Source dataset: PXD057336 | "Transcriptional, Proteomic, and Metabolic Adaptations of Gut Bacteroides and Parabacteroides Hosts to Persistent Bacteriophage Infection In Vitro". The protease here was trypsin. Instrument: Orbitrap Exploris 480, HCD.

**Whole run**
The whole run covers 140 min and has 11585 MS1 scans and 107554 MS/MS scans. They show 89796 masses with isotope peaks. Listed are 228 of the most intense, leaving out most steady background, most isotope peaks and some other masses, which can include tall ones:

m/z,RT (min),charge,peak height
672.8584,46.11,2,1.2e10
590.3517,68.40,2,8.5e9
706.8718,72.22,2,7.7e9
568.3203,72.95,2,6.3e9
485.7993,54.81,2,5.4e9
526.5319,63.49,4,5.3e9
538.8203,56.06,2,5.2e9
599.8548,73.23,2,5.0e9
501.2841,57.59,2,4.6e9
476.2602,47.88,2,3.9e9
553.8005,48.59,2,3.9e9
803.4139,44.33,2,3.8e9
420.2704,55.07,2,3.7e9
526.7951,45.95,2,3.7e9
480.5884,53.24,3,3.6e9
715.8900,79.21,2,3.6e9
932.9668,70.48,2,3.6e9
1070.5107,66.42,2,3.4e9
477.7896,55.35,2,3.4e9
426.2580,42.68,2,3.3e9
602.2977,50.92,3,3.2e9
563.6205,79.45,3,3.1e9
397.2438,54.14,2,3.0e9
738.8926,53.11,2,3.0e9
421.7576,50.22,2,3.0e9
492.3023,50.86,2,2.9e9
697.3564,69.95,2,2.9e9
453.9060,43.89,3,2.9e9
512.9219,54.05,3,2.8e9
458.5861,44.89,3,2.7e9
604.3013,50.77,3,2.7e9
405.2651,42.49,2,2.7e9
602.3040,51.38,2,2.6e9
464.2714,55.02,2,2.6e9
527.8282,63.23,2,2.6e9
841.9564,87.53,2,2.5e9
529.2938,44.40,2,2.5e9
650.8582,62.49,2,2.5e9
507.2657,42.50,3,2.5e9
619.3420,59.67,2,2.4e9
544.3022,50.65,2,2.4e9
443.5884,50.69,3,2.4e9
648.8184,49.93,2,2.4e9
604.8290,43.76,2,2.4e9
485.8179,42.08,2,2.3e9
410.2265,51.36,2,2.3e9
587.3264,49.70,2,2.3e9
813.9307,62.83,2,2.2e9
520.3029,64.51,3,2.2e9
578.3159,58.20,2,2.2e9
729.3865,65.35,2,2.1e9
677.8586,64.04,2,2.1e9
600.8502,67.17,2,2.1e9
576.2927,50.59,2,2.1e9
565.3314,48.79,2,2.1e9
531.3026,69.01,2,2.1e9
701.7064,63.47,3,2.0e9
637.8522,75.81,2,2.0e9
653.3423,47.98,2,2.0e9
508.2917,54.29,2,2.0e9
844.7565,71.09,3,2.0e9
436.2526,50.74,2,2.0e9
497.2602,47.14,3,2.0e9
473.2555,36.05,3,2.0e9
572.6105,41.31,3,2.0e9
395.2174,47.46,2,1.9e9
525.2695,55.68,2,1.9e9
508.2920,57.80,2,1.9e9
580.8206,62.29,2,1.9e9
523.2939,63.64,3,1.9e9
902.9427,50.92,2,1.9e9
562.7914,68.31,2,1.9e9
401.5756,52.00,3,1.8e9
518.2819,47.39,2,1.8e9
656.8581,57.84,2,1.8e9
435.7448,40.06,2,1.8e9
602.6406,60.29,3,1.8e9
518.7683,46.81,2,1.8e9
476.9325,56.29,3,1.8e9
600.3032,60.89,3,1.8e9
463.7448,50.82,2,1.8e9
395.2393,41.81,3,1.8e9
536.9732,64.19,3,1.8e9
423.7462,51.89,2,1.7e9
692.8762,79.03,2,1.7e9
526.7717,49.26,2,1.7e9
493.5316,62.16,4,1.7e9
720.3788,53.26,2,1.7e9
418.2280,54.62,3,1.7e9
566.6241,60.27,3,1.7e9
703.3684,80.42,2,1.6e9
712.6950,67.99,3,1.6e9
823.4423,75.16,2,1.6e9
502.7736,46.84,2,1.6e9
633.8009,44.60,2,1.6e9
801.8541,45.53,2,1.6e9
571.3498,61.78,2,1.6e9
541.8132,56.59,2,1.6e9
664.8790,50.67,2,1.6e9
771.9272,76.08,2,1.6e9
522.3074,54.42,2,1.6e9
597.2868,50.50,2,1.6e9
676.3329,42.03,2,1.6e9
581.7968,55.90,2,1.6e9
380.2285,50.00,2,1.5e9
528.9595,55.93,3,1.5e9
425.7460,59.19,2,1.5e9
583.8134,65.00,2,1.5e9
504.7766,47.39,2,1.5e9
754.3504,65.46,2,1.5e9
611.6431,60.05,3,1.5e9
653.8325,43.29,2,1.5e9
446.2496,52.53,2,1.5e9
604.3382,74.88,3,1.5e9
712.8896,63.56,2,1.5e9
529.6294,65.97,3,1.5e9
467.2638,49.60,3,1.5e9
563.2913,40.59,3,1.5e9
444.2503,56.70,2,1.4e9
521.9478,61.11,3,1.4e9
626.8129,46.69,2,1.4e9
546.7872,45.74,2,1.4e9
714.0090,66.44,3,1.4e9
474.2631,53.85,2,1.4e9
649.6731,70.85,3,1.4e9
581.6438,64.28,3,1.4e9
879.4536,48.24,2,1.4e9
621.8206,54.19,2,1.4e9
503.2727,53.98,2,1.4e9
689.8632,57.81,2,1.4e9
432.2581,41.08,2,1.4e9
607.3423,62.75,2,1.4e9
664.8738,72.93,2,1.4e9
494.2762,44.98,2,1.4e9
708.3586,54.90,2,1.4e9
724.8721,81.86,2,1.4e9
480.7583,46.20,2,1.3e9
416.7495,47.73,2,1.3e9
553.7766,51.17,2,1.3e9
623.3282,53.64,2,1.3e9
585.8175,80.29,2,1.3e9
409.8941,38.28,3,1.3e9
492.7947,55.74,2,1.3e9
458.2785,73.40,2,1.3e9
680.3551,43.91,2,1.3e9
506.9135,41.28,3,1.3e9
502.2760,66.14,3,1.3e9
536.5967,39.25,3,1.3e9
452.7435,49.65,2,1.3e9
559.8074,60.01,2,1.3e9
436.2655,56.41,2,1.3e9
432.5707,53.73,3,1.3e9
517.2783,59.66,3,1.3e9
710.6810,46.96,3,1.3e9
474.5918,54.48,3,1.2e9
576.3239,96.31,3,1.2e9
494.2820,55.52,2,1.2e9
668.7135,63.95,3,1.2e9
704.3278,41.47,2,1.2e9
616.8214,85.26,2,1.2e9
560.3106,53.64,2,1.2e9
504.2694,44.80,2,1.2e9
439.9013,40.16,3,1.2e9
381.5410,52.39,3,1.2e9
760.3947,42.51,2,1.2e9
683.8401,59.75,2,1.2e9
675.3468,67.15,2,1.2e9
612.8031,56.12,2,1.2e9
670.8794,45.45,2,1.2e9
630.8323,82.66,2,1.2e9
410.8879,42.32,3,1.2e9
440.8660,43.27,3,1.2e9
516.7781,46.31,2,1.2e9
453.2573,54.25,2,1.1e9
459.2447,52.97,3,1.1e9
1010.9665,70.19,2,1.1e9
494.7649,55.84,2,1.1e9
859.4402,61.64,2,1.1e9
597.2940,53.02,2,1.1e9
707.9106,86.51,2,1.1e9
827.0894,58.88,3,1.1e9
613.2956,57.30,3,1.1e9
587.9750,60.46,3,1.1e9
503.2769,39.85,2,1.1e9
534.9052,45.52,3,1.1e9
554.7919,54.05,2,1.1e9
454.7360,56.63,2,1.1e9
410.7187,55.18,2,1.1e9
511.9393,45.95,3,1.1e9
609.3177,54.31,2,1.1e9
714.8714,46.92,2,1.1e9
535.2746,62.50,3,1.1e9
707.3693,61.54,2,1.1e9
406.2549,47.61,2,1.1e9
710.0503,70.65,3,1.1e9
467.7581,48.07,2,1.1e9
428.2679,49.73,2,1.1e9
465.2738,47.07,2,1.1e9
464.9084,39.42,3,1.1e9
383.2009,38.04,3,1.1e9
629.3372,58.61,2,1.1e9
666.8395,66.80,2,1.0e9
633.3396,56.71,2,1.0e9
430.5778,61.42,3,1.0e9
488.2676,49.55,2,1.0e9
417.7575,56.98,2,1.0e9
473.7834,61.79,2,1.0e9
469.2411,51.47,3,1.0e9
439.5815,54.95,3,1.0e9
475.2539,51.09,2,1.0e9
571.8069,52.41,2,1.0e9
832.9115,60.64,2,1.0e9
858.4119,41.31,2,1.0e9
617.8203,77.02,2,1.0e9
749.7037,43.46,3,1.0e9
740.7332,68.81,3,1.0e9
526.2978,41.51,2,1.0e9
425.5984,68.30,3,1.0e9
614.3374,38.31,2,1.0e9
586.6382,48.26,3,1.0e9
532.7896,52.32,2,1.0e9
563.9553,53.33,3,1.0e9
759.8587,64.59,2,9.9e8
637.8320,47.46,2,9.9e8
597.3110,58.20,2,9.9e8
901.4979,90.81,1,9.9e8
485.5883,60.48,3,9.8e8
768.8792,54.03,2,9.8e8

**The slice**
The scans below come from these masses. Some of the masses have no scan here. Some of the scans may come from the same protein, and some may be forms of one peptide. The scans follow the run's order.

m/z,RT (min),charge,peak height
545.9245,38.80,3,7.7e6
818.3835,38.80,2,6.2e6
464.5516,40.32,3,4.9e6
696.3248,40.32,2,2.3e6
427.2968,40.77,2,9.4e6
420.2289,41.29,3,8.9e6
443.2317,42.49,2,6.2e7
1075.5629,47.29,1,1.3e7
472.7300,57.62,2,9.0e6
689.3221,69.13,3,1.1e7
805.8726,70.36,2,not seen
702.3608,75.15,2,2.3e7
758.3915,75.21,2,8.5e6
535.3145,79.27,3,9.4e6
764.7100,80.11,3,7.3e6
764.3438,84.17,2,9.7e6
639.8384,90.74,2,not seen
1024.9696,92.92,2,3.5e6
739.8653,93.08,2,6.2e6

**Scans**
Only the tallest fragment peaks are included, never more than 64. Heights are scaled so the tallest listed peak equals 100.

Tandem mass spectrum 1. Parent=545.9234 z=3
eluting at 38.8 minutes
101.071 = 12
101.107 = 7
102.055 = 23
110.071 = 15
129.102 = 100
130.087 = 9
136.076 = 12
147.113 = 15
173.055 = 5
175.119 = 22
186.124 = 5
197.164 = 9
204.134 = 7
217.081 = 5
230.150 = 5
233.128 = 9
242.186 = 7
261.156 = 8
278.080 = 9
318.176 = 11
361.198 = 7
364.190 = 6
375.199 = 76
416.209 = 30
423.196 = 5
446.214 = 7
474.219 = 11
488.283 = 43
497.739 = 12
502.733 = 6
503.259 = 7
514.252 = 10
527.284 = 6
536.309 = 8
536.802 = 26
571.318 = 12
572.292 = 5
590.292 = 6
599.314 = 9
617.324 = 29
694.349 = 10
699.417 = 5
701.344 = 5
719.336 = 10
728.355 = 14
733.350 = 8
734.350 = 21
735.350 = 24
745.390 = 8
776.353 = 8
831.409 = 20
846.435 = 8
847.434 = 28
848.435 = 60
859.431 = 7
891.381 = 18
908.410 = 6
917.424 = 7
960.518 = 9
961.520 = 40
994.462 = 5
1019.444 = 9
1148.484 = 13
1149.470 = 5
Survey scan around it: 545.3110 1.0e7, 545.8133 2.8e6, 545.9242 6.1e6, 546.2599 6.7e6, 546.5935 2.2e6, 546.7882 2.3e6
Potential peptides: {"KTWSSEGDQEIGGGGK": "99%"}
Source protein: Sugar-binding protein (BILFYP9_03878, A0A6N2WVV7, Bacteroides intestinalis)
Peak labels: 147.113 = y_1 +K, 204.134 = y_2 +G, 261.156 = y_3 +G, 318.176 = y_4 +G, 375.199 = y_5 +G, 488.283 = y_6 +I, 617.324 = y_7 +E, 745.390 = y_8 +Q, 917.424 = y_10 +GD, 230.150 = b_2 +KT, 503.259 = b_4 +WS, 590.292 = b_5 +S, 719.336 = b_6 +E, 776.353 = b_7 +G, 891.381 = b_8 +D, 1019.444 = b_9 +Q, 1148.484 = b_10 +E, 129.102 = y_1-H2O, 130.087 = y_1-NH3, 186.124 = y_2-H2O, 599.314 = y_7-H2O, 728.355 = y_8-NH3, 364.190 = y_8-H2O²⁺, 101.107 = a_1, 101.071 = imm. Q, 102.055 = imm. E

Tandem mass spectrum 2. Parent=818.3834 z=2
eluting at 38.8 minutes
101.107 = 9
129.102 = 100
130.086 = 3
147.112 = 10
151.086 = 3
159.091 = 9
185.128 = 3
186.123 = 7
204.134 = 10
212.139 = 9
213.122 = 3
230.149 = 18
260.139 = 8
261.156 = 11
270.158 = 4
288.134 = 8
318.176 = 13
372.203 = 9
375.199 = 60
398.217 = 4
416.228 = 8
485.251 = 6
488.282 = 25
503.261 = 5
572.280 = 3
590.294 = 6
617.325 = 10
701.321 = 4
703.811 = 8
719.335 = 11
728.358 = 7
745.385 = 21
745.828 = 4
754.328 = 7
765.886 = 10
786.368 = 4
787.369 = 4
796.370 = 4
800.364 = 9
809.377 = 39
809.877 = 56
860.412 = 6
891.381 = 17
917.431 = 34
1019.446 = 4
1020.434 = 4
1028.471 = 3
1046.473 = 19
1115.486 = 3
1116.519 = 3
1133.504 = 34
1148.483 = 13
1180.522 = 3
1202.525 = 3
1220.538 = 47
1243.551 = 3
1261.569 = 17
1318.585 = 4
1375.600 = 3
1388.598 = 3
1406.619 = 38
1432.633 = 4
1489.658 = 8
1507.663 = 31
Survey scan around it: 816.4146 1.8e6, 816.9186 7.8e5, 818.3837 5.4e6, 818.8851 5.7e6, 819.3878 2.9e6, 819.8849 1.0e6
The same neutral mass as scan 1, at another charge and at about the same time. Recurring here: that scan's y_2, y_3, y_4, y_5, y_6, y_7, y_8 and y_10.
Potential peptides: {"KTWSSEGDQEIGGGGK": "99%"}
Source protein: Sugar-binding protein (BILFYP9_03878, A0A6N2WVV7, Bacteroides intestinalis)
Peak labels: 147.112 = y_1 +K, 204.134 = y_2 +G, 261.156 = y_3 +G, 318.176 = y_4 +G, 375.199 = y_5 +G, 488.282 = y_6 +I, 617.325 = y_7 +E, 745.385 = y_8 +Q, 860.412 = y_9 +D, 917.431 = y_10 +G, 1046.473 = y_11 +E, 1133.504 = y_12 +S, 1220.538 = y_13 +S, 1406.619 = y_14 +W, 703.811 = y_14²⁺, 1507.663 = y_15 +T, 754.328 = y_15²⁺, 230.149 = b_2 +KT, 416.228 = b_3 +W, 503.261 = b_4 +S, 590.294 = b_5 +S, 719.335 = b_6 +E, 891.381 = b_8 +GD, 1019.446 = b_9 +Q, 1148.483 = b_10 +E, 1261.569 = b_11 +I, 1318.585 = b_12 +G, 1375.600 = b_13 +G, 1432.633 = b_14 +G, 1489.658 = b_15 +G, 129.102 = y_1-H2O, 130.086 = y_1-NH3, 186.123 = y_2-H2O, 728.358 = y_8-NH3, 1028.471 = y_11-H2O, 1115.486 = y_12-H2O, 1202.525 = y_13-H2O, 1388.598 = y_14-H2O, 745.828 = y_15-NH3²⁺, 212.139 = b_2-H2O, 213.122 = b_2-NH3, 398.217 = b_3-H2O, 485.251 = b_4-H2O, 572.280 = b_5-H2O, 701.321 = b_6-H2O, 1243.551 = b_11-H2O, 101.107 = a_1, 809.377 = prec-H2O²⁺, 809.877 = prec-NH3²⁺, 260.139 = int(TW-CO), 288.134 = int(TW), 159.091 = imm. W

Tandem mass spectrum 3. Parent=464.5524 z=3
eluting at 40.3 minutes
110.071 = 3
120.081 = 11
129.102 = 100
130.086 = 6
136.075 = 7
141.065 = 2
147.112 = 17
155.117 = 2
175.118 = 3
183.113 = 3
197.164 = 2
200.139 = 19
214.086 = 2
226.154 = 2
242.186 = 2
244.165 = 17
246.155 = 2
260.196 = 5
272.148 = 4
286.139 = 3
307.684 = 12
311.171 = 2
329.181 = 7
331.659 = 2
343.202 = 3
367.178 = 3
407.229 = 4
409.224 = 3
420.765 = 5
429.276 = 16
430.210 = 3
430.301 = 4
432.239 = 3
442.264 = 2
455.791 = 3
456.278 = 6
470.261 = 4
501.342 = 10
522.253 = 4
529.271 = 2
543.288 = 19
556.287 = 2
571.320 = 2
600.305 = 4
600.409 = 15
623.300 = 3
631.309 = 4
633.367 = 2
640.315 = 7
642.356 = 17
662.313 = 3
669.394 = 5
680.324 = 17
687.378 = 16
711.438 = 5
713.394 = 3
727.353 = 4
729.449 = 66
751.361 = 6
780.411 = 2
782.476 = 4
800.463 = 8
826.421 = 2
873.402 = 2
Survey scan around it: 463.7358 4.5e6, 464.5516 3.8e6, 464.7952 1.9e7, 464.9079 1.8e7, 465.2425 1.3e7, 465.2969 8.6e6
Potential peptides: {"ANNEHVGNFYAR": "90%"}
Source protein: RagB/SusD family nutrient uptake outer membrane protein (DWX27_13965, A0AAQ0LMQ0, Bacteroides intestinalis)
Peak labels: 175.118 = y_1 +R, 246.155 = y_2 +A, 409.224 = y_3 +Y, 556.287 = y_4 +F, 727.353 = y_6 +GN, 826.421 = y_7 +V, 110.071 = imm. H, 120.081 = imm. F, 136.075 = imm. Y
Probable second peptide in the scan: ITRGDVAGTDYPK, charge 3, m/z 464.91; its peaks: 147.112 = y_1, 244.165 = y_2, 407.229 = y_3, 522.253 = y_4, 543.288 = b_5, 623.300 = y_5, 642.356 = b_6, 680.324 = y_6, 713.394 = b_7, 751.361 = y_7

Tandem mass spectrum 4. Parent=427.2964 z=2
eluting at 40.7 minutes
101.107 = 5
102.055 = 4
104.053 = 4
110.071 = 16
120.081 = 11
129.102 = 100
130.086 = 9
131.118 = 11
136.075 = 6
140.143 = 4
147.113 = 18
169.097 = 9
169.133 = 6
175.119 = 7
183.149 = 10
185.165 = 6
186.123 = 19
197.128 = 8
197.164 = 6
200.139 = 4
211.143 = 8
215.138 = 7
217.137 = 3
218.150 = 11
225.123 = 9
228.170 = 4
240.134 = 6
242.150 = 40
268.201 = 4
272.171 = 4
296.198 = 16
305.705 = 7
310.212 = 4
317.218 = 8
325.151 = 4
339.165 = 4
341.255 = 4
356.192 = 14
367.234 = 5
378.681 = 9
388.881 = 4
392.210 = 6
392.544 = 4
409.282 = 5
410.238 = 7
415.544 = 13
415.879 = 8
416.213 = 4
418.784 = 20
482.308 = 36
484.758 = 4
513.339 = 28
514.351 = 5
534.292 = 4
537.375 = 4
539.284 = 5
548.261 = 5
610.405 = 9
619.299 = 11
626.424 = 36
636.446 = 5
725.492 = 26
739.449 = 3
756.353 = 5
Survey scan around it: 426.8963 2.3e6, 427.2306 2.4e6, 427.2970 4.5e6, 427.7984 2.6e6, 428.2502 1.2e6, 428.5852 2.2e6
Potential peptides: {"KVLPVVAK": "99%"}
Source protein: RagB/SusD family nutrient uptake outer membrane protein (DWX27_13965, A0AAQ0LMQ0, Bacteroides intestinalis)
Peak labels: 147.113 = y_1 +K, 218.150 = y_2 +A, 317.218 = y_3 +V, 513.339 = y_5 +PV, 626.424 = y_6 +L, 725.492 = y_7 +V, 228.170 = b_2 +KV, 341.255 = b_3 +L, 537.375 = b_5 +PV, 636.446 = b_6 +V, 129.102 = y_1-H2O, 130.086 = y_1-NH3, 200.139 = y_2-H2O, 211.143 = b_2-NH3, 310.212 = b_6-NH3²⁺, 101.107 = a_1, 418.784 = prec-NH3²⁺, 296.198 = int(PVV), 367.234 = int(PVVA), 409.282 = int(VLPV)

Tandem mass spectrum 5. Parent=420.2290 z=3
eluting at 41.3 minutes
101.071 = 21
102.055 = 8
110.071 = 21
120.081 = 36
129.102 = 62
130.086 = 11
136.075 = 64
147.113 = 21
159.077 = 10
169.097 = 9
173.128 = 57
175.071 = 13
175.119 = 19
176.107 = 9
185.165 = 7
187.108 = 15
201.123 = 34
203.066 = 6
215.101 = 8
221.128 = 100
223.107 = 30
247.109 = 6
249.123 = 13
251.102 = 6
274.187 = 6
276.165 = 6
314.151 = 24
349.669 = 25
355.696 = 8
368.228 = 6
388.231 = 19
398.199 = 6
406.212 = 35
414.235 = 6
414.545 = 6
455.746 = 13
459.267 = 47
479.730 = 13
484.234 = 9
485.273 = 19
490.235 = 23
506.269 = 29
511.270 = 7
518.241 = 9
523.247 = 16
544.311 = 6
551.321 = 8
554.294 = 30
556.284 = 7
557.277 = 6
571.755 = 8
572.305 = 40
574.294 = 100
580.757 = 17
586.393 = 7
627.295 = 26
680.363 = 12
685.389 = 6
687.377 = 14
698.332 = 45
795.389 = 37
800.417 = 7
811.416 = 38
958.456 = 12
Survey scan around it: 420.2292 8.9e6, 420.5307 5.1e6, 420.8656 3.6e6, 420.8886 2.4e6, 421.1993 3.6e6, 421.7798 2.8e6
Potential peptides: {"KAVDASLDANVR": "99%"}
Source protein: 3-isopropylmalate dehydrogenase (leuB, A0A414L7X6, Bacteroides intestinalis)
Peak labels: 175.119 = y_1 +R, 274.187 = y_2 +V, 388.231 = y_3 +N, 459.267 = y_4 +A, 574.294 = y_5 +D, 687.377 = y_6 +L, 414.235 = b_4, 485.273 = b_5 +A, 572.305 = b_6 +S, 685.389 = b_7 +L, 800.417 = b_8 +D, 556.284 = y_5-H2O, 554.294 = b_6-H2O, 544.311 = a_6
Probable second peptide in the scan: VDSYDEFKEK, charge 3, m/z 420.53; its peaks: 147.113 = y_1, 215.101 = b_2, 551.321 = y_4, 680.363 = y_5, 795.389 = y_6, 958.456 = y_7

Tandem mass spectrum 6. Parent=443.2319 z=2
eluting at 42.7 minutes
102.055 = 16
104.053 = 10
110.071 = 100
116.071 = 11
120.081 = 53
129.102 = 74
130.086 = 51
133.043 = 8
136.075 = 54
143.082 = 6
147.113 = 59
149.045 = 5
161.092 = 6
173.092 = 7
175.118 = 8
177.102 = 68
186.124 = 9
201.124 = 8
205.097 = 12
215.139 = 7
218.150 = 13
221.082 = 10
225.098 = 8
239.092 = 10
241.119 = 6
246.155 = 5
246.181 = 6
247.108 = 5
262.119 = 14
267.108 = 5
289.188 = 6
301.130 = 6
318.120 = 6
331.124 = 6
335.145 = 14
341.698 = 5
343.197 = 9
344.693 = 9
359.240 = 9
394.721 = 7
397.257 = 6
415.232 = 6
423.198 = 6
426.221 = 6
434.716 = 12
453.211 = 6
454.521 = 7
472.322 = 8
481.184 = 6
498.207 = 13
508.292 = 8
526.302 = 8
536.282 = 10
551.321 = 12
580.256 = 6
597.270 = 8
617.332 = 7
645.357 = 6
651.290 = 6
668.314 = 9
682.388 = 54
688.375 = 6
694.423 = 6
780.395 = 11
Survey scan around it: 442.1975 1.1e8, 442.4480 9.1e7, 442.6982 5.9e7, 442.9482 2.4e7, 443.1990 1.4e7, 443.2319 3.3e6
Potential peptides: no reliable match

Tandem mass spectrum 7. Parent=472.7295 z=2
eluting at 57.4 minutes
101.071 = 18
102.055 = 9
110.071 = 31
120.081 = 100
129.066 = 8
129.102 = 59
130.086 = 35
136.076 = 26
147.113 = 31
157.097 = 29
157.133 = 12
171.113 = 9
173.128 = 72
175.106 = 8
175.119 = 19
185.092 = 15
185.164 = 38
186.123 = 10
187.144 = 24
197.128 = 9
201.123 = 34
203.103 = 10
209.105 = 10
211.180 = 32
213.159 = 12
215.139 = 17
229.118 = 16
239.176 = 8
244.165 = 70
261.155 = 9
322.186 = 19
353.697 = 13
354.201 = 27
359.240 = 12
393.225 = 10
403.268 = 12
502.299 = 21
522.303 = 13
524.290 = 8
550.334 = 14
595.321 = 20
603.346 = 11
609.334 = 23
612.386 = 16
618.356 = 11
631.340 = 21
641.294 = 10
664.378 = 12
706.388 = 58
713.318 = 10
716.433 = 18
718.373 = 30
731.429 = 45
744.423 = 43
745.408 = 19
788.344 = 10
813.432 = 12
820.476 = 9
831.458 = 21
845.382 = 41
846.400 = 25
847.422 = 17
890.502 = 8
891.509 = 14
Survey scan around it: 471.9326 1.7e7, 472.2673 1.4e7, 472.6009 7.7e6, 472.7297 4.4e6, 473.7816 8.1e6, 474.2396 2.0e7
Potential peptides: {"VGFEYAMK": "98%"}
Source protein: 3-isopropylmalate dehydrogenase (leuB, A0A414L7X6, Bacteroides intestinalis)
Peak labels: 147.113 = y_1 +K, 641.294 = y_5, 845.382 = y_7 +GF, 157.097 = b_2 +VG, 130.086 = y_1-NH3, 129.102 = a_2, 102.055 = imm. E, 120.081 = imm. F, 136.076 = imm. Y
Probable second peptide in the scan: TTALHAIPSYAIR, charge 3, m/z 471.93; its peaks: 175.119 = y_1, 203.103 = b_2, 359.240 = y_3, 522.303 = y_4, 595.321 = b_6, 609.334 = y_5, 706.388 = y_6

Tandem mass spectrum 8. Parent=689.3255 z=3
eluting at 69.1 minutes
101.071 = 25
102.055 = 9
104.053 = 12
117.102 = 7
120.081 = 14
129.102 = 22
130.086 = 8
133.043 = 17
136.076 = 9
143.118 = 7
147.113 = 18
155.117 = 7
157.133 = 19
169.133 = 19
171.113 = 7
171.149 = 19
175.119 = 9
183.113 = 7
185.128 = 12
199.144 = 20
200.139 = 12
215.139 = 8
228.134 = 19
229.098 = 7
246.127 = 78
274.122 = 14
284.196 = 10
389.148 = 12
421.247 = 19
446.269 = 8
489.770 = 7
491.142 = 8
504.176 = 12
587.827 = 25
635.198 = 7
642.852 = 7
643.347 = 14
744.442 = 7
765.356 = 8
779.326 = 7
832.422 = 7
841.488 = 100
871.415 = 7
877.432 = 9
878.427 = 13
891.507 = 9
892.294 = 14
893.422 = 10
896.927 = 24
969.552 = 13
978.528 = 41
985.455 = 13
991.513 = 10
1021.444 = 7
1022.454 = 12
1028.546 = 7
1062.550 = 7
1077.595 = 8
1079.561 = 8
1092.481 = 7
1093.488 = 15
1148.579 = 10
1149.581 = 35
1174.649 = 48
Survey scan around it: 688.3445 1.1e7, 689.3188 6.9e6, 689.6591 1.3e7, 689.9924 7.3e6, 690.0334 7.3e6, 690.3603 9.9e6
Potential peptides: {"C(+57.02)LDDMEQPVSSADKLMVK": "90%"}
Source protein: DUF177 domain-containing protein (DWX27_21765, A0A3E4I6V7, Bacteroides intestinalis)
Peak labels: 147.113 = y_1 +K, 978.528 = y_9, 489.770 = y_9²⁺, 1077.595 = y_10 +V, 1174.649 = y_11 +P, 587.827 = y_11²⁺, 896.927 = y_16²⁺, 274.122 = b_2 +C(+57.02)L, 389.148 = b_3 +D, 504.176 = b_4 +D, 129.102 = y_1-H2O, 130.086 = y_1-NH3, 642.852 = y_12-H2O²⁺, 643.347 = y_12-NH3²⁺, 133.043 = a_1, 246.127 = a_2, 491.142 = int(DDME), 101.071 = imm. Q, 102.055 = imm. E, 104.053 = imm. M
Probable second peptide in the scan: VVVDAGDSQNLQPGQIVTAR, charge 3, m/z 689.70; its peaks: 175.119 = y_1, 199.144 = b_2, 446.269 = y_4, 841.488 = y_8, 871.415 = b_9, 969.552 = y_9, 985.455 = b_10

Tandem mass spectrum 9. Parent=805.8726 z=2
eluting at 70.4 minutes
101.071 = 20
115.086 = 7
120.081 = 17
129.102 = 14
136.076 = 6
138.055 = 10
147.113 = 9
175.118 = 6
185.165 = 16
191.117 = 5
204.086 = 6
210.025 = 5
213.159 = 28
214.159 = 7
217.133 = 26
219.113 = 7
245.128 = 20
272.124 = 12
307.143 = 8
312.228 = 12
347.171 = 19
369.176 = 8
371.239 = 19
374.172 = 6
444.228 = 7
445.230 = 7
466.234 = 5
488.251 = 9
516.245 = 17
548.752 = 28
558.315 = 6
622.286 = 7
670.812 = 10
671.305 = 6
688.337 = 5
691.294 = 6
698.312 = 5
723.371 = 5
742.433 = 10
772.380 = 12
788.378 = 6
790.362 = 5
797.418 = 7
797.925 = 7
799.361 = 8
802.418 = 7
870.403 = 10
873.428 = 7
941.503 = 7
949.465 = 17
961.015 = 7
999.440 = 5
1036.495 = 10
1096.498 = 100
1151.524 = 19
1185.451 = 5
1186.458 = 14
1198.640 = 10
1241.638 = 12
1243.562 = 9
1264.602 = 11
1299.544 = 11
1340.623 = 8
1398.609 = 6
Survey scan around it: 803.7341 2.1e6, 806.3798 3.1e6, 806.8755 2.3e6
Potential peptides: {"VGNPFPEATYEVC(+57.02)K": "90%"}
Source protein: 3-isopropylmalate dehydrogenase (leuB, A0A414L7X6, Bacteroides intestinalis)
Peak labels: 147.113 = y_1 +K, 307.143 = y_2 +C(+57.02), 698.312 = y_5 +YEV, 799.361 = y_6 +T, 870.403 = y_7 +A, 999.440 = y_8 +E, 1096.498 = y_9 +P, 548.752 = y_9²⁺, 1243.562 = y_10 +F, 622.286 = y_10²⁺, 1340.623 = y_11 +P, 670.812 = y_11²⁺, 129.102 = a_2, 374.172 = int(FPE), 691.294 = int(PEATYE), 120.081 = imm. F, 136.076 = imm. Y

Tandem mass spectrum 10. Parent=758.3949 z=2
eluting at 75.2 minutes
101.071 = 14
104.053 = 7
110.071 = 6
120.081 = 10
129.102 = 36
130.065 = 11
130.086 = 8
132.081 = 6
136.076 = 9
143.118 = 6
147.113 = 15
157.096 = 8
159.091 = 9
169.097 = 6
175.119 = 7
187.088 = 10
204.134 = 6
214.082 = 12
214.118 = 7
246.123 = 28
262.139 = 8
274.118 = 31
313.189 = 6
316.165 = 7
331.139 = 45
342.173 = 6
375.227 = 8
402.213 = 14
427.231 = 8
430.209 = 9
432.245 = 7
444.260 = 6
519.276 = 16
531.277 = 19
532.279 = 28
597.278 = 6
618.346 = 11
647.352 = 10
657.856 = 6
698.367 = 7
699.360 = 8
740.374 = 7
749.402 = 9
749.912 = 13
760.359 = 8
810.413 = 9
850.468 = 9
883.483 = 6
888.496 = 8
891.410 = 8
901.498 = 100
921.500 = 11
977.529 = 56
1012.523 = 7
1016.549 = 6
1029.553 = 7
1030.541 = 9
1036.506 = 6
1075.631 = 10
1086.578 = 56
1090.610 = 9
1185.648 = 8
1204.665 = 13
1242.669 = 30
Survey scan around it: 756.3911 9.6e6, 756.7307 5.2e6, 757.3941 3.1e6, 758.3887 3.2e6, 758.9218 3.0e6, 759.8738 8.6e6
Potential peptides: {"SWGVGQPSVVSLDGK": "99%"}
Source protein: Sugar-binding protein (BILFYP9_03878, A0A6N2WVV7, Bacteroides intestinalis)
Peak labels: 147.113 = y_1 +K, 204.134 = y_2 +G, 432.245 = y_4 +LD, 519.276 = y_5 +S, 618.346 = y_6 +V, 901.498 = y_9 +PSV, 1029.553 = y_10 +Q, 1086.578 = y_11 +G, 1185.648 = y_12 +V, 1242.669 = y_13 +G, 274.118 = b_2 +SW, 331.139 = b_3 +G, 430.209 = b_4 +V, 129.102 = y_1-H2O, 130.086 = y_1-NH3, 883.483 = y_9-H2O, 1012.523 = y_10-NH3, 597.278 = b_6-H2O, 246.123 = a_2, 402.213 = a_4, 157.096 = int(GV), 214.118 = int(GVG), 101.071 = imm. Q, 159.091 = imm. W
Probable second peptide in the scan: IAQNLPNYTIEIK, charge 2, m/z 758.92; its peaks: 313.189 = b_3, 427.231 = b_4, 977.529 = y_8, 1090.610 = y_9

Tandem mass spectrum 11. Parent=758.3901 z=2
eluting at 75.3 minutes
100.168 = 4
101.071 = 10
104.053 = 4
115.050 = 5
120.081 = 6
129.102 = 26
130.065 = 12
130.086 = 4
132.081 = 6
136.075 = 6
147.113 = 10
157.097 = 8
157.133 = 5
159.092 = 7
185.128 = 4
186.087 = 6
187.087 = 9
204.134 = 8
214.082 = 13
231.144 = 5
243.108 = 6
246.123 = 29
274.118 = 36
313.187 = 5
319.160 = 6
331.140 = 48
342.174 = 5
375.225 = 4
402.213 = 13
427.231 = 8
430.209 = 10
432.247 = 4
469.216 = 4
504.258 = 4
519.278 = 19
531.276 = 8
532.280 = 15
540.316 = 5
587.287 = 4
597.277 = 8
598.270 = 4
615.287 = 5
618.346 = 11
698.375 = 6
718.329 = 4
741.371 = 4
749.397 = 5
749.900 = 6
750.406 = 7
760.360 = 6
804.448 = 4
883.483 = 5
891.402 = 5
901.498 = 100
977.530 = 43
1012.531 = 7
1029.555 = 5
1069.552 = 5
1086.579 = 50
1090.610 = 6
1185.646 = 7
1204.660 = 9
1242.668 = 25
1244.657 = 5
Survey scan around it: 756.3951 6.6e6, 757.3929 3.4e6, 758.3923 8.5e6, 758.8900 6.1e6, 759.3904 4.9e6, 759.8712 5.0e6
The same precursor as scan 10 and at about the same time. Shared peaks include scan 10's y_4, y_5, y_6, y_9, y_10, y_11, y_12 and y_13.
Potential peptides: {"SWGVGQPSVVSLDGK": "99%"}
Source protein: Sugar-binding protein (BILFYP9_03878, A0A6N2WVV7, Bacteroides intestinalis)
Peak labels: 147.113 = y_1 +K, 204.134 = y_2 +G, 319.160 = y_3 +D, 432.247 = y_4 +L, 519.278 = y_5 +S, 618.346 = y_6 +V, 804.448 = y_8 +SV, 901.498 = y_9 +P, 1029.555 = y_10 +Q, 1086.579 = y_11 +G, 1185.646 = y_12 +V, 1242.668 = y_13 +G, 274.118 = b_2 +SW, 331.140 = b_3 +G, 430.209 = b_4 +V, 615.287 = b_6 +GQ, 129.102 = y_1-H2O, 130.086 = y_1-NH3, 883.483 = y_9-H2O, 1012.531 = y_10-NH3, 1069.552 = y_11-NH3, 469.216 = b_5-H2O, 597.277 = b_6-H2O, 246.123 = a_2, 402.213 = a_4, 157.097 = int(GV), 186.087 = int(GQ), 101.071 = imm. Q, 159.092 = imm. W
Probable second peptide in the scan: IAQNLPNYTIEIK, charge 2, m/z 758.92; its peaks: 185.128 = b_2, 313.187 = b_3, 427.231 = b_4, 540.316 = b_5, 977.530 = y_8, 1090.610 = y_9, 1204.660 = y_10

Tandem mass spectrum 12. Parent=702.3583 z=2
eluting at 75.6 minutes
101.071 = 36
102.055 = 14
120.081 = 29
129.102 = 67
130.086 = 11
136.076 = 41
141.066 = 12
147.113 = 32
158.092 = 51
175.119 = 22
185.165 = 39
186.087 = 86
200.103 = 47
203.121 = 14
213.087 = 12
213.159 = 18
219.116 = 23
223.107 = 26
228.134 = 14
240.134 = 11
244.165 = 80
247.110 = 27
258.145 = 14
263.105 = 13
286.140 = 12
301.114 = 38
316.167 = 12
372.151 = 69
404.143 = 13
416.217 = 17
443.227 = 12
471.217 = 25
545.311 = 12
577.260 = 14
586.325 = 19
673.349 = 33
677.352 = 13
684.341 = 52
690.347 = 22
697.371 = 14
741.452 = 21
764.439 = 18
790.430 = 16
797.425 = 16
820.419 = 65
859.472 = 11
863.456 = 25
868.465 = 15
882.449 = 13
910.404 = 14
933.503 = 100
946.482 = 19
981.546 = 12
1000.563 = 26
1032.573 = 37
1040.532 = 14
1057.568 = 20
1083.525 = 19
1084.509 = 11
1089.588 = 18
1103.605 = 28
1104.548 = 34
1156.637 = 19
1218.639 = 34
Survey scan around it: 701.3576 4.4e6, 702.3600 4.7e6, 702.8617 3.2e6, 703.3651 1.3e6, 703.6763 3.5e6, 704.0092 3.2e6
Potential peptides: {"NADAVLFSAVGDPK": "99%"}
Source protein: 3-isopropylmalate dehydrogenase (leuB, A0A414L7X6, Bacteroides intestinalis)
Peak labels: 147.113 = y_1 +K, 244.165 = y_2 +P, 416.217 = y_4 +GD, 586.325 = y_6 +AV, 673.349 = y_7 +S, 820.419 = y_8 +F, 933.503 = y_9 +L, 1032.573 = y_10 +V, 1103.605 = y_11 +A, 1218.639 = y_12 +D, 186.087 = b_2 +NA, 301.114 = b_3 +D, 372.151 = b_4 +A, 471.217 = b_5 +V, 129.102 = y_1-H2O, 130.086 = y_1-NH3, 158.092 = a_2, 443.227 = a_5, 185.165 = int(VL-CO), 213.087 = int(DP), 213.159 = int(VL), 228.134 = int(AVG), 240.134 = int(SAV-H2O), 258.145 = int(SAV), 286.140 = int(DAV), 120.081 = imm. F

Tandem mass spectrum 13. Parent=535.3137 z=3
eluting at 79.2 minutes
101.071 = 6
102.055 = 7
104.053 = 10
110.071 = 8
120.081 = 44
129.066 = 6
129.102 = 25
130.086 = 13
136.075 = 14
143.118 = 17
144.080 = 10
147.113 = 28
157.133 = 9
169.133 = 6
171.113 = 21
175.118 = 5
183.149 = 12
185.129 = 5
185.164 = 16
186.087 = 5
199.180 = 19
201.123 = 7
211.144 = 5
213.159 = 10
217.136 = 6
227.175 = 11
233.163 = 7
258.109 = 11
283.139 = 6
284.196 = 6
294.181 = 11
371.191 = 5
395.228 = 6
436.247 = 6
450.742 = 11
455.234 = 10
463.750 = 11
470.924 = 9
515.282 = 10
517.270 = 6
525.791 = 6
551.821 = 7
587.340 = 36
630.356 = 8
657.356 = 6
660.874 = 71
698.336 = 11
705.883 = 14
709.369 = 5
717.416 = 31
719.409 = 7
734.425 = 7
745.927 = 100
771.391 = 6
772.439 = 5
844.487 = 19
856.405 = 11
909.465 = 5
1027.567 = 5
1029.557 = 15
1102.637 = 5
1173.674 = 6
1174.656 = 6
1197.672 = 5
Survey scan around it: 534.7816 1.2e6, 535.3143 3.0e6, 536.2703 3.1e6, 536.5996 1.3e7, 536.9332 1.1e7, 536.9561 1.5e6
Potential peptides: {"LGLFANIRPVQTFK": "99%"}
Source protein: 3-isopropylmalate dehydrogenase (leuB, A0A414L7X6, Bacteroides intestinalis)
Peak labels: 147.113 = y_1 +K, 294.181 = y_2 +F, 395.228 = y_3 +T, 719.409 = y_6 +PVQ, 1102.637 = y_9 +NIR, 551.821 = y_9²⁺, 1173.674 = y_10 +A, 587.340 = y_10²⁺, 660.874 = y_11²⁺ +F, 717.416 = y_12²⁺ +L, 745.927 = y_13²⁺ +G, 171.113 = b_2 +LG, 284.196 = b_3 +L, 129.102 = y_1-H2O, 130.086 = y_1-NH3, 143.118 = a_2, 186.087 = int(AN), 101.071 = imm. Q, 120.081 = imm. F

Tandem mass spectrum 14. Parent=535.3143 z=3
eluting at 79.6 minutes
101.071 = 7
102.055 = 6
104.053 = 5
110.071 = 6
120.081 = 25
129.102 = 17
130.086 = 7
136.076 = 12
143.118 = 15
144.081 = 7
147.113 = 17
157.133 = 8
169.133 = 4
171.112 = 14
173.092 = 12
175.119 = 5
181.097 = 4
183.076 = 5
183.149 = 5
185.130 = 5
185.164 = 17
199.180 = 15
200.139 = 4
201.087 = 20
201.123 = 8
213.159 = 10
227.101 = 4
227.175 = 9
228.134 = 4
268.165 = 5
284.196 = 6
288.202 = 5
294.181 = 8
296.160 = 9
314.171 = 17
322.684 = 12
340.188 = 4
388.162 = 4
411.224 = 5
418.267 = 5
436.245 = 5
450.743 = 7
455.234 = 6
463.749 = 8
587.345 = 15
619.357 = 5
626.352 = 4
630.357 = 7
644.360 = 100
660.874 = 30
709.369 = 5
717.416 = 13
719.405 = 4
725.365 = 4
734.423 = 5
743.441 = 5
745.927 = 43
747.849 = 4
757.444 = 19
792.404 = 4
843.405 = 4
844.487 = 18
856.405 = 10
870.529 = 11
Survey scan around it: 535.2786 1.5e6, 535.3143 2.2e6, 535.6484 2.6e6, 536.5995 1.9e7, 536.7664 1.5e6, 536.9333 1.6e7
Same precursor as scan 13 and at about the same time. The peaks in common include scan 13's b_3, y_1, y_2, y_6, y_10²⁺, y_11²⁺, y_12²⁺ and y_13²⁺.
Potential peptides: {"LGLFANIRPVQTFK": "99%"}
Source protein: 3-isopropylmalate dehydrogenase (leuB, A0A414L7X6, Bacteroides intestinalis)
Peak labels: 147.113 = y_1 +K, 294.181 = y_2 +F, 719.405 = y_6, 587.345 = y_10²⁺, 660.874 = y_11²⁺ +F, 717.416 = y_12²⁺ +L, 745.927 = y_13²⁺ +G, 171.112 = b_2 +LG, 284.196 = b_3 +L, 129.102 = y_1-H2O, 130.086 = y_1-NH3, 143.118 = a_2, 101.071 = imm. Q, 120.081 = imm. F

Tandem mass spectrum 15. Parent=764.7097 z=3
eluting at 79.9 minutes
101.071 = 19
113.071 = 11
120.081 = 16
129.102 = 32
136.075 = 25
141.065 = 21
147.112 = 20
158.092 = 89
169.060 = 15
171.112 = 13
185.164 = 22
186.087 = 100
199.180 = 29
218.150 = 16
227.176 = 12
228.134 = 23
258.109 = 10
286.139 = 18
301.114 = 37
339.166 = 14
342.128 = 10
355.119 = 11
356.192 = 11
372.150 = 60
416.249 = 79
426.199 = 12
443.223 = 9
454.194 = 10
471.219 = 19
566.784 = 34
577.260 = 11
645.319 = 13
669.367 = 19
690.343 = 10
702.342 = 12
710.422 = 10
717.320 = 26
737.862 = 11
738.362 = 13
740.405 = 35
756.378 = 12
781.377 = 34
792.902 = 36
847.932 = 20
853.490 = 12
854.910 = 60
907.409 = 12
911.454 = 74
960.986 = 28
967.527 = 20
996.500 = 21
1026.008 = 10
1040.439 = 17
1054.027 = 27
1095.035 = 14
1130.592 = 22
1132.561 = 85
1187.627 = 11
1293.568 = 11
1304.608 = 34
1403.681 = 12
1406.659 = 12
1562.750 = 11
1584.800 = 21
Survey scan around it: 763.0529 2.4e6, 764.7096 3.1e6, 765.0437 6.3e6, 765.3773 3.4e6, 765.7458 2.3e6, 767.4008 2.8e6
Against scan 12, this peptide measures about 888.41 Da heavier. Shared peaks include scan 12's b_2, b_3, b_4, b_5 and y_1. Moved by the same mass: scan 12's y_2 to 1132.561 (y_10 here), y_4 to 1304.608 (y_12 here).
Potential peptides: {"NADAVLFSAVGDPKFDNDPTAK": "99%"}
Source protein: 3-isopropylmalate dehydrogenase (leuB, A0A414L7X6, Bacteroides intestinalis)
Peak labels: 147.112 = y_1 +K, 218.150 = y_2 +A, 416.249 = y_4 +PT, 645.319 = y_6 +ND, 907.409 = y_8 +FD, 1132.561 = y_10 +PK, 566.784 = y_10²⁺, 1304.608 = y_12 +GD, 1403.681 = y_13 +V, 702.342 = y_13²⁺, 737.862 = y_14²⁺ +A, 781.377 = y_15²⁺ +S, 854.910 = y_16²⁺ +F, 911.454 = y_17²⁺ +L, 960.986 = y_18²⁺ +V, 996.500 = y_19²⁺ +A, 1054.027 = y_20²⁺ +D, 186.087 = b_2 +NA, 301.114 = b_3 +D, 372.150 = b_4 +A, 471.219 = b_5 +V, 129.102 = y_1-H2O, 169.060 = b_2-NH3, 454.194 = b_5-NH3, 158.092 = a_2, 443.223 = a_5, 171.112 = int(AV), 228.134 = int(AVG), 258.109 = int(ADA), 286.139 = int(DAV), 717.320 = int(PKFDND), 120.081 = imm. F, 738.362 = y_14²⁺ iso1
Probable second peptide in the scan: IIQQVQPDEIYNLAAQSHVK, charge 3, m/z 765.41; its peaks: 227.176 = b_2, 669.367 = y_6, 710.422 = b_6, 740.405 = y_7, 853.490 = y_8, 967.527 = y_9, 1130.592 = y_10, 1584.800 = y_14

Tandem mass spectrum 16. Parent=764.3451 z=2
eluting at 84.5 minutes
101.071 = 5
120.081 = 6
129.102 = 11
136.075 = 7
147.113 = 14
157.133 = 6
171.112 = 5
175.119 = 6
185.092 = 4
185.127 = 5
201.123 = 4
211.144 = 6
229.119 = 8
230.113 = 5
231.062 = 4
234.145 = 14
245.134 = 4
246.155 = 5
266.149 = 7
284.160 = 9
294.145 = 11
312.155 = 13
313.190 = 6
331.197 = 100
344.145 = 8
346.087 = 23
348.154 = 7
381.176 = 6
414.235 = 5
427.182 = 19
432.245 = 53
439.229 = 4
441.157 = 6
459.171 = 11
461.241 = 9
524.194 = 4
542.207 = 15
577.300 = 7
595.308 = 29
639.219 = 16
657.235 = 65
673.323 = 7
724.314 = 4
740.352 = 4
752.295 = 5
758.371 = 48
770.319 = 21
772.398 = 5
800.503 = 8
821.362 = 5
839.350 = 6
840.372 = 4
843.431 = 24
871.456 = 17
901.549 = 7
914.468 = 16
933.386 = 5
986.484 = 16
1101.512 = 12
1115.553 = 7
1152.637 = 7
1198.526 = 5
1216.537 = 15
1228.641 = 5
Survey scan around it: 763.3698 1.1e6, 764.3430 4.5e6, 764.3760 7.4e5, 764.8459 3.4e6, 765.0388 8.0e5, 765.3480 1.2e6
Potential peptides: none found

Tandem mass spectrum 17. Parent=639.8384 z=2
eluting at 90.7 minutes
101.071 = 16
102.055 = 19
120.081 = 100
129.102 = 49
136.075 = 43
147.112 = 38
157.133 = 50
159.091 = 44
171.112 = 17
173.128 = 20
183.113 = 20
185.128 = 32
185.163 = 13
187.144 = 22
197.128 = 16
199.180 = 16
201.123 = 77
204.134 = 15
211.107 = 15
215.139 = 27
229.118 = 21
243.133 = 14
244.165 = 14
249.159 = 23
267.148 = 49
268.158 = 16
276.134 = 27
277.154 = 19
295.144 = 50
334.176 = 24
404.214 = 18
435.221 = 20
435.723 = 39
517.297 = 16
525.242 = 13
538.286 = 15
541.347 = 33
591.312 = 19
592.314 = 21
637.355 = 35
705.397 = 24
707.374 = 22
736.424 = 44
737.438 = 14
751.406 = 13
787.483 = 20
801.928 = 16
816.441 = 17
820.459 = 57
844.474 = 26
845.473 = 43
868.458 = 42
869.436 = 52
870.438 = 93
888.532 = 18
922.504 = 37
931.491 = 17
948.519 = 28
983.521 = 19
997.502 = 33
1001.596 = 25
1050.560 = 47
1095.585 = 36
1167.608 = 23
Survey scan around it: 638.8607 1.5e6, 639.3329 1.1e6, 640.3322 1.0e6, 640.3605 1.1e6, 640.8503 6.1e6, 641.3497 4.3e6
Potential peptides: {"EVGAWVVDYIK": "99%"}
Source protein: 3-isopropylmalate dehydrogenase (leuB, A0A414L7X6, Bacteroides intestinalis)
Peak labels: 147.112 = y_1 +K, 538.286 = y_4 +DYI, 637.355 = y_5 +V, 736.424 = y_6 +V, 922.504 = y_7 +W, 1050.560 = y_9 +GA, 229.118 = b_2 +EV, 129.102 = y_1-H2O, 211.107 = b_2-H2O, 525.242 = b_5-H2O, 102.055 = a_1, 201.123 = a_2, 136.075 = imm. Y, 159.091 = imm. W
Probable second peptide in the scan: ALFQLQTMLSK, charge 2, m/z 640.36; its peaks: 185.128 = b_2, 707.374 = y_6, 820.459 = y_7, 948.519 = y_8, 1095.585 = y_9

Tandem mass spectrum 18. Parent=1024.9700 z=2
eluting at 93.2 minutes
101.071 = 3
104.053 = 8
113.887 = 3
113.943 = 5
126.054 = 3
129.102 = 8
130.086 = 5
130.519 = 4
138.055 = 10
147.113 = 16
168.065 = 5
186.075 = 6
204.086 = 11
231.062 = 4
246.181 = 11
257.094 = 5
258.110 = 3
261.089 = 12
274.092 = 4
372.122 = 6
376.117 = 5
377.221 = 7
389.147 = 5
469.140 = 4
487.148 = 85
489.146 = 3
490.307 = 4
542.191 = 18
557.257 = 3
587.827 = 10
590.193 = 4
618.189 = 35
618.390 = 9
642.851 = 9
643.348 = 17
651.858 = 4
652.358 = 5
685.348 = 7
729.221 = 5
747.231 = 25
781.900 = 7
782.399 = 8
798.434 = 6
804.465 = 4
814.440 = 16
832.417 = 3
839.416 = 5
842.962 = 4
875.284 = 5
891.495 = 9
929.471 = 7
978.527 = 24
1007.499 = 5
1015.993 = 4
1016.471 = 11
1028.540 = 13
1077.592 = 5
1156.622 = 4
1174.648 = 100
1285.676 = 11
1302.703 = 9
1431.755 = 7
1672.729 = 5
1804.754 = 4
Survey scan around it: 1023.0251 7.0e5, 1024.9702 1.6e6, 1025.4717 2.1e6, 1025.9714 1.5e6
Compared with scan 8, this peptide measures about 17.03 Da lighter. Shared peaks include scan 8's y_1, y_9, y_10, y_11 and y_11²⁺. Shifted by that mass: scan 8's b_2 to 257.094, b_3 to 372.122, b_4 to 487.148.
Potential peptides: {"C(+39.99)LDDMEQPVSSADKLMVK": "75%"}
Source protein: DUF177 domain-containing protein (DWX27_21765, A0A3E4I6V7, Bacteroides intestinalis), if the peptide is right
Peak labels: 147.113 = y_1 +K, 246.181 = y_2 +V, 377.221 = y_3 +M, 490.307 = y_4 +L, 804.465 = y_7 +ADK, 891.495 = y_8 +S, 978.527 = y_9 +S, 1077.592 = y_10 +V, 1174.648 = y_11 +P, 587.827 = y_11²⁺, 1302.703 = y_12 +Q, 651.858 = y_12²⁺, 1431.755 = y_13 +E, 781.900 = y_14²⁺ +M, 839.416 = y_15²⁺ +D, 257.094 = b_2 +C(+39.99)L, 372.122 = b_3 +D, 487.148 = b_4 +D, 618.189 = b_5 +M, 747.231 = b_6 +E, 875.284 = b_7 +Q, 1672.729 = b_15, 129.102 = y_1-H2O, 130.086 = y_1-NH3, 1285.676 = y_12-NH3, 642.851 = y_12-H2O²⁺, 643.348 = y_12-NH3²⁺, 469.140 = b_4-H2O, 729.221 = b_6-H2O, 590.193 = a_5, 231.062 = int(DD), 258.110 = int(EQ), 261.089 = int(ME), 376.117 = int(DME), 389.147 = int(MEQ), 557.257 = int(PVSSAD), 101.071 = imm. Q, 104.053 = imm. M, 652.358 = y_12²⁺ iso1, 782.399 = y_14²⁺ iso1

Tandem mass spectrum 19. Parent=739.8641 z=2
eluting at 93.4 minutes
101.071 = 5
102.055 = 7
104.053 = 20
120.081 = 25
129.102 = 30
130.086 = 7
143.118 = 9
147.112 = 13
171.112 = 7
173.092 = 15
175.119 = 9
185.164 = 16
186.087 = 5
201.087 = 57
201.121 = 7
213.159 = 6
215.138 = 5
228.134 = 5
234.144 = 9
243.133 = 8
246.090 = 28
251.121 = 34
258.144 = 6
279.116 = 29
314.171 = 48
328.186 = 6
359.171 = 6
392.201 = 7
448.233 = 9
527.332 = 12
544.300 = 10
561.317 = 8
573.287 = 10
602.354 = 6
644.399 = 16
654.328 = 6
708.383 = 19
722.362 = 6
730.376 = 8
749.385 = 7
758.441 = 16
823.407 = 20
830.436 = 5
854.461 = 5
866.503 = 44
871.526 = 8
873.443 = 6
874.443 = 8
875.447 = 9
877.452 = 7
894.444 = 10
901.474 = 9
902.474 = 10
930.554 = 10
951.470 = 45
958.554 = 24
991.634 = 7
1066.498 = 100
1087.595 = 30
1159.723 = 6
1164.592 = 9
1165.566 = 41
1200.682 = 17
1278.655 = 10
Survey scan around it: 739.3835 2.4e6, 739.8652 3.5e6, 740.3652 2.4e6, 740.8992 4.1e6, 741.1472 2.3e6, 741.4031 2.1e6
Potential peptides: {"AELVDGADFLC(+57.02)IR": "90%"}
Source protein: 3-isopropylmalate dehydrogenase (leuB, A0A414L7X6, Bacteroides intestinalis)
Peak labels: 175.119 = y_1 +R, 448.233 = y_3 +C(+57.02)I, 561.317 = y_4 +L, 708.383 = y_5 +F, 823.407 = y_6 +D, 894.444 = y_7 +A, 951.470 = y_8 +G, 1066.498 = y_9 +D, 1165.566 = y_10 +V, 1278.655 = y_11 +L, 201.087 = b_2 +AE, 314.171 = b_3 +L, 173.092 = a_2, 185.164 = int(LV-CO), 213.159 = int(LV), 215.138 = int(EL-CO), 243.133 = int(EL), 328.186 = int(LVD), 102.055 = imm. E, 120.081 = imm. F
Probable second peptide in the scan: VAGNQINIFENIANNPASLSK, charge 3, m/z 738.72; its peaks: 147.112 = y_1, 171.112 = b_2, 228.134 = b_3, 234.144 = y_2, 602.354 = y_6, 830.436 = y_8, 901.474 = y_9

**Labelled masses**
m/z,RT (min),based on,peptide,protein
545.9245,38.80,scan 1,KTWSSEGDQEIGGGGK,Sugar-binding protein (A0A6N2WVV7)
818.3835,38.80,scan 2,KTWSSEGDQEIGGGGK,Sugar-binding protein (A0A6N2WVV7)
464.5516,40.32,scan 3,ANNEHVGNFYAR,RagB/SusD family nutrient uptake outer membrane protein (A0AAQ0LMQ0)
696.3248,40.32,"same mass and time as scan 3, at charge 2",ANNEHVGNFYAR,RagB/SusD family nutrient uptake outer membrane protein (A0AAQ0LMQ0)
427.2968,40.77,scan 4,KVLPVVAK,RagB/SusD family nutrient uptake outer membrane protein (A0AAQ0LMQ0)
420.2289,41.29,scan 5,KAVDASLDANVR,leuB
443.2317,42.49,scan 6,no label,-
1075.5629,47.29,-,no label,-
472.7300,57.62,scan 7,VGFEYAMK,leuB
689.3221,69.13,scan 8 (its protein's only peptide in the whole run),C(+57.02)LDDMEQPVSSADKLMVK,DUF177 domain-containing protein (A0A3E4I6V7) (rests on one peptide)
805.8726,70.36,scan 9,VGNPFPEATYEVC(+57.02)K,leuB
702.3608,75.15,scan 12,NADAVLFSAVGDPK,leuB
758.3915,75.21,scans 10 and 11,SWGVGQPSVVSLDGK,Sugar-binding protein (A0A6N2WVV7)
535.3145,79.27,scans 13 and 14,LGLFANIRPVQTFK,leuB
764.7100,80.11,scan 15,NADAVLFSAVGDPKFDNDPTAK,leuB
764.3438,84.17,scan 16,no label,-
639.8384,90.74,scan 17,EVGAWVVDYIK,leuB
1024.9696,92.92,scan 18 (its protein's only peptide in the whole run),C(+39.99)LDDMEQPVSSADKLMVK (uncertain),"DUF177 domain-containing protein (A0A3E4I6V7), if the peptide is right (rests on one peptide)"
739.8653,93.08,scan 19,AELVDGADFLC(+57.02)IR,leuB

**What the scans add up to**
- Scans 1, 2, 10 and 11: 2 peptides of Sugar-binding protein (BILFYP9_03878, A0A6N2WVV7, Bacteroides intestinalis). These scans cover residues 174-204 of its 381 residues.
- Scans 3 and 4: 2 peptides of RagB/SusD family nutrient uptake outer membrane protein (DWX27_13965, A0AAQ0LMQ0, Bacteroides intestinalis). These scans cover residues 101-112 and 198-205 of its 524 residues.
- Scans 5, 7, 9, 12, 13, 14, 15, 17 and 19: 8 peptides of 3-isopropylmalate dehydrogenase (leuB, A0A414L7X6, Bacteroides intestinalis). These scans cover residues 51-86, 100-113, 123-135, 170-177, 314-325 and 341-351 of its 353 residues.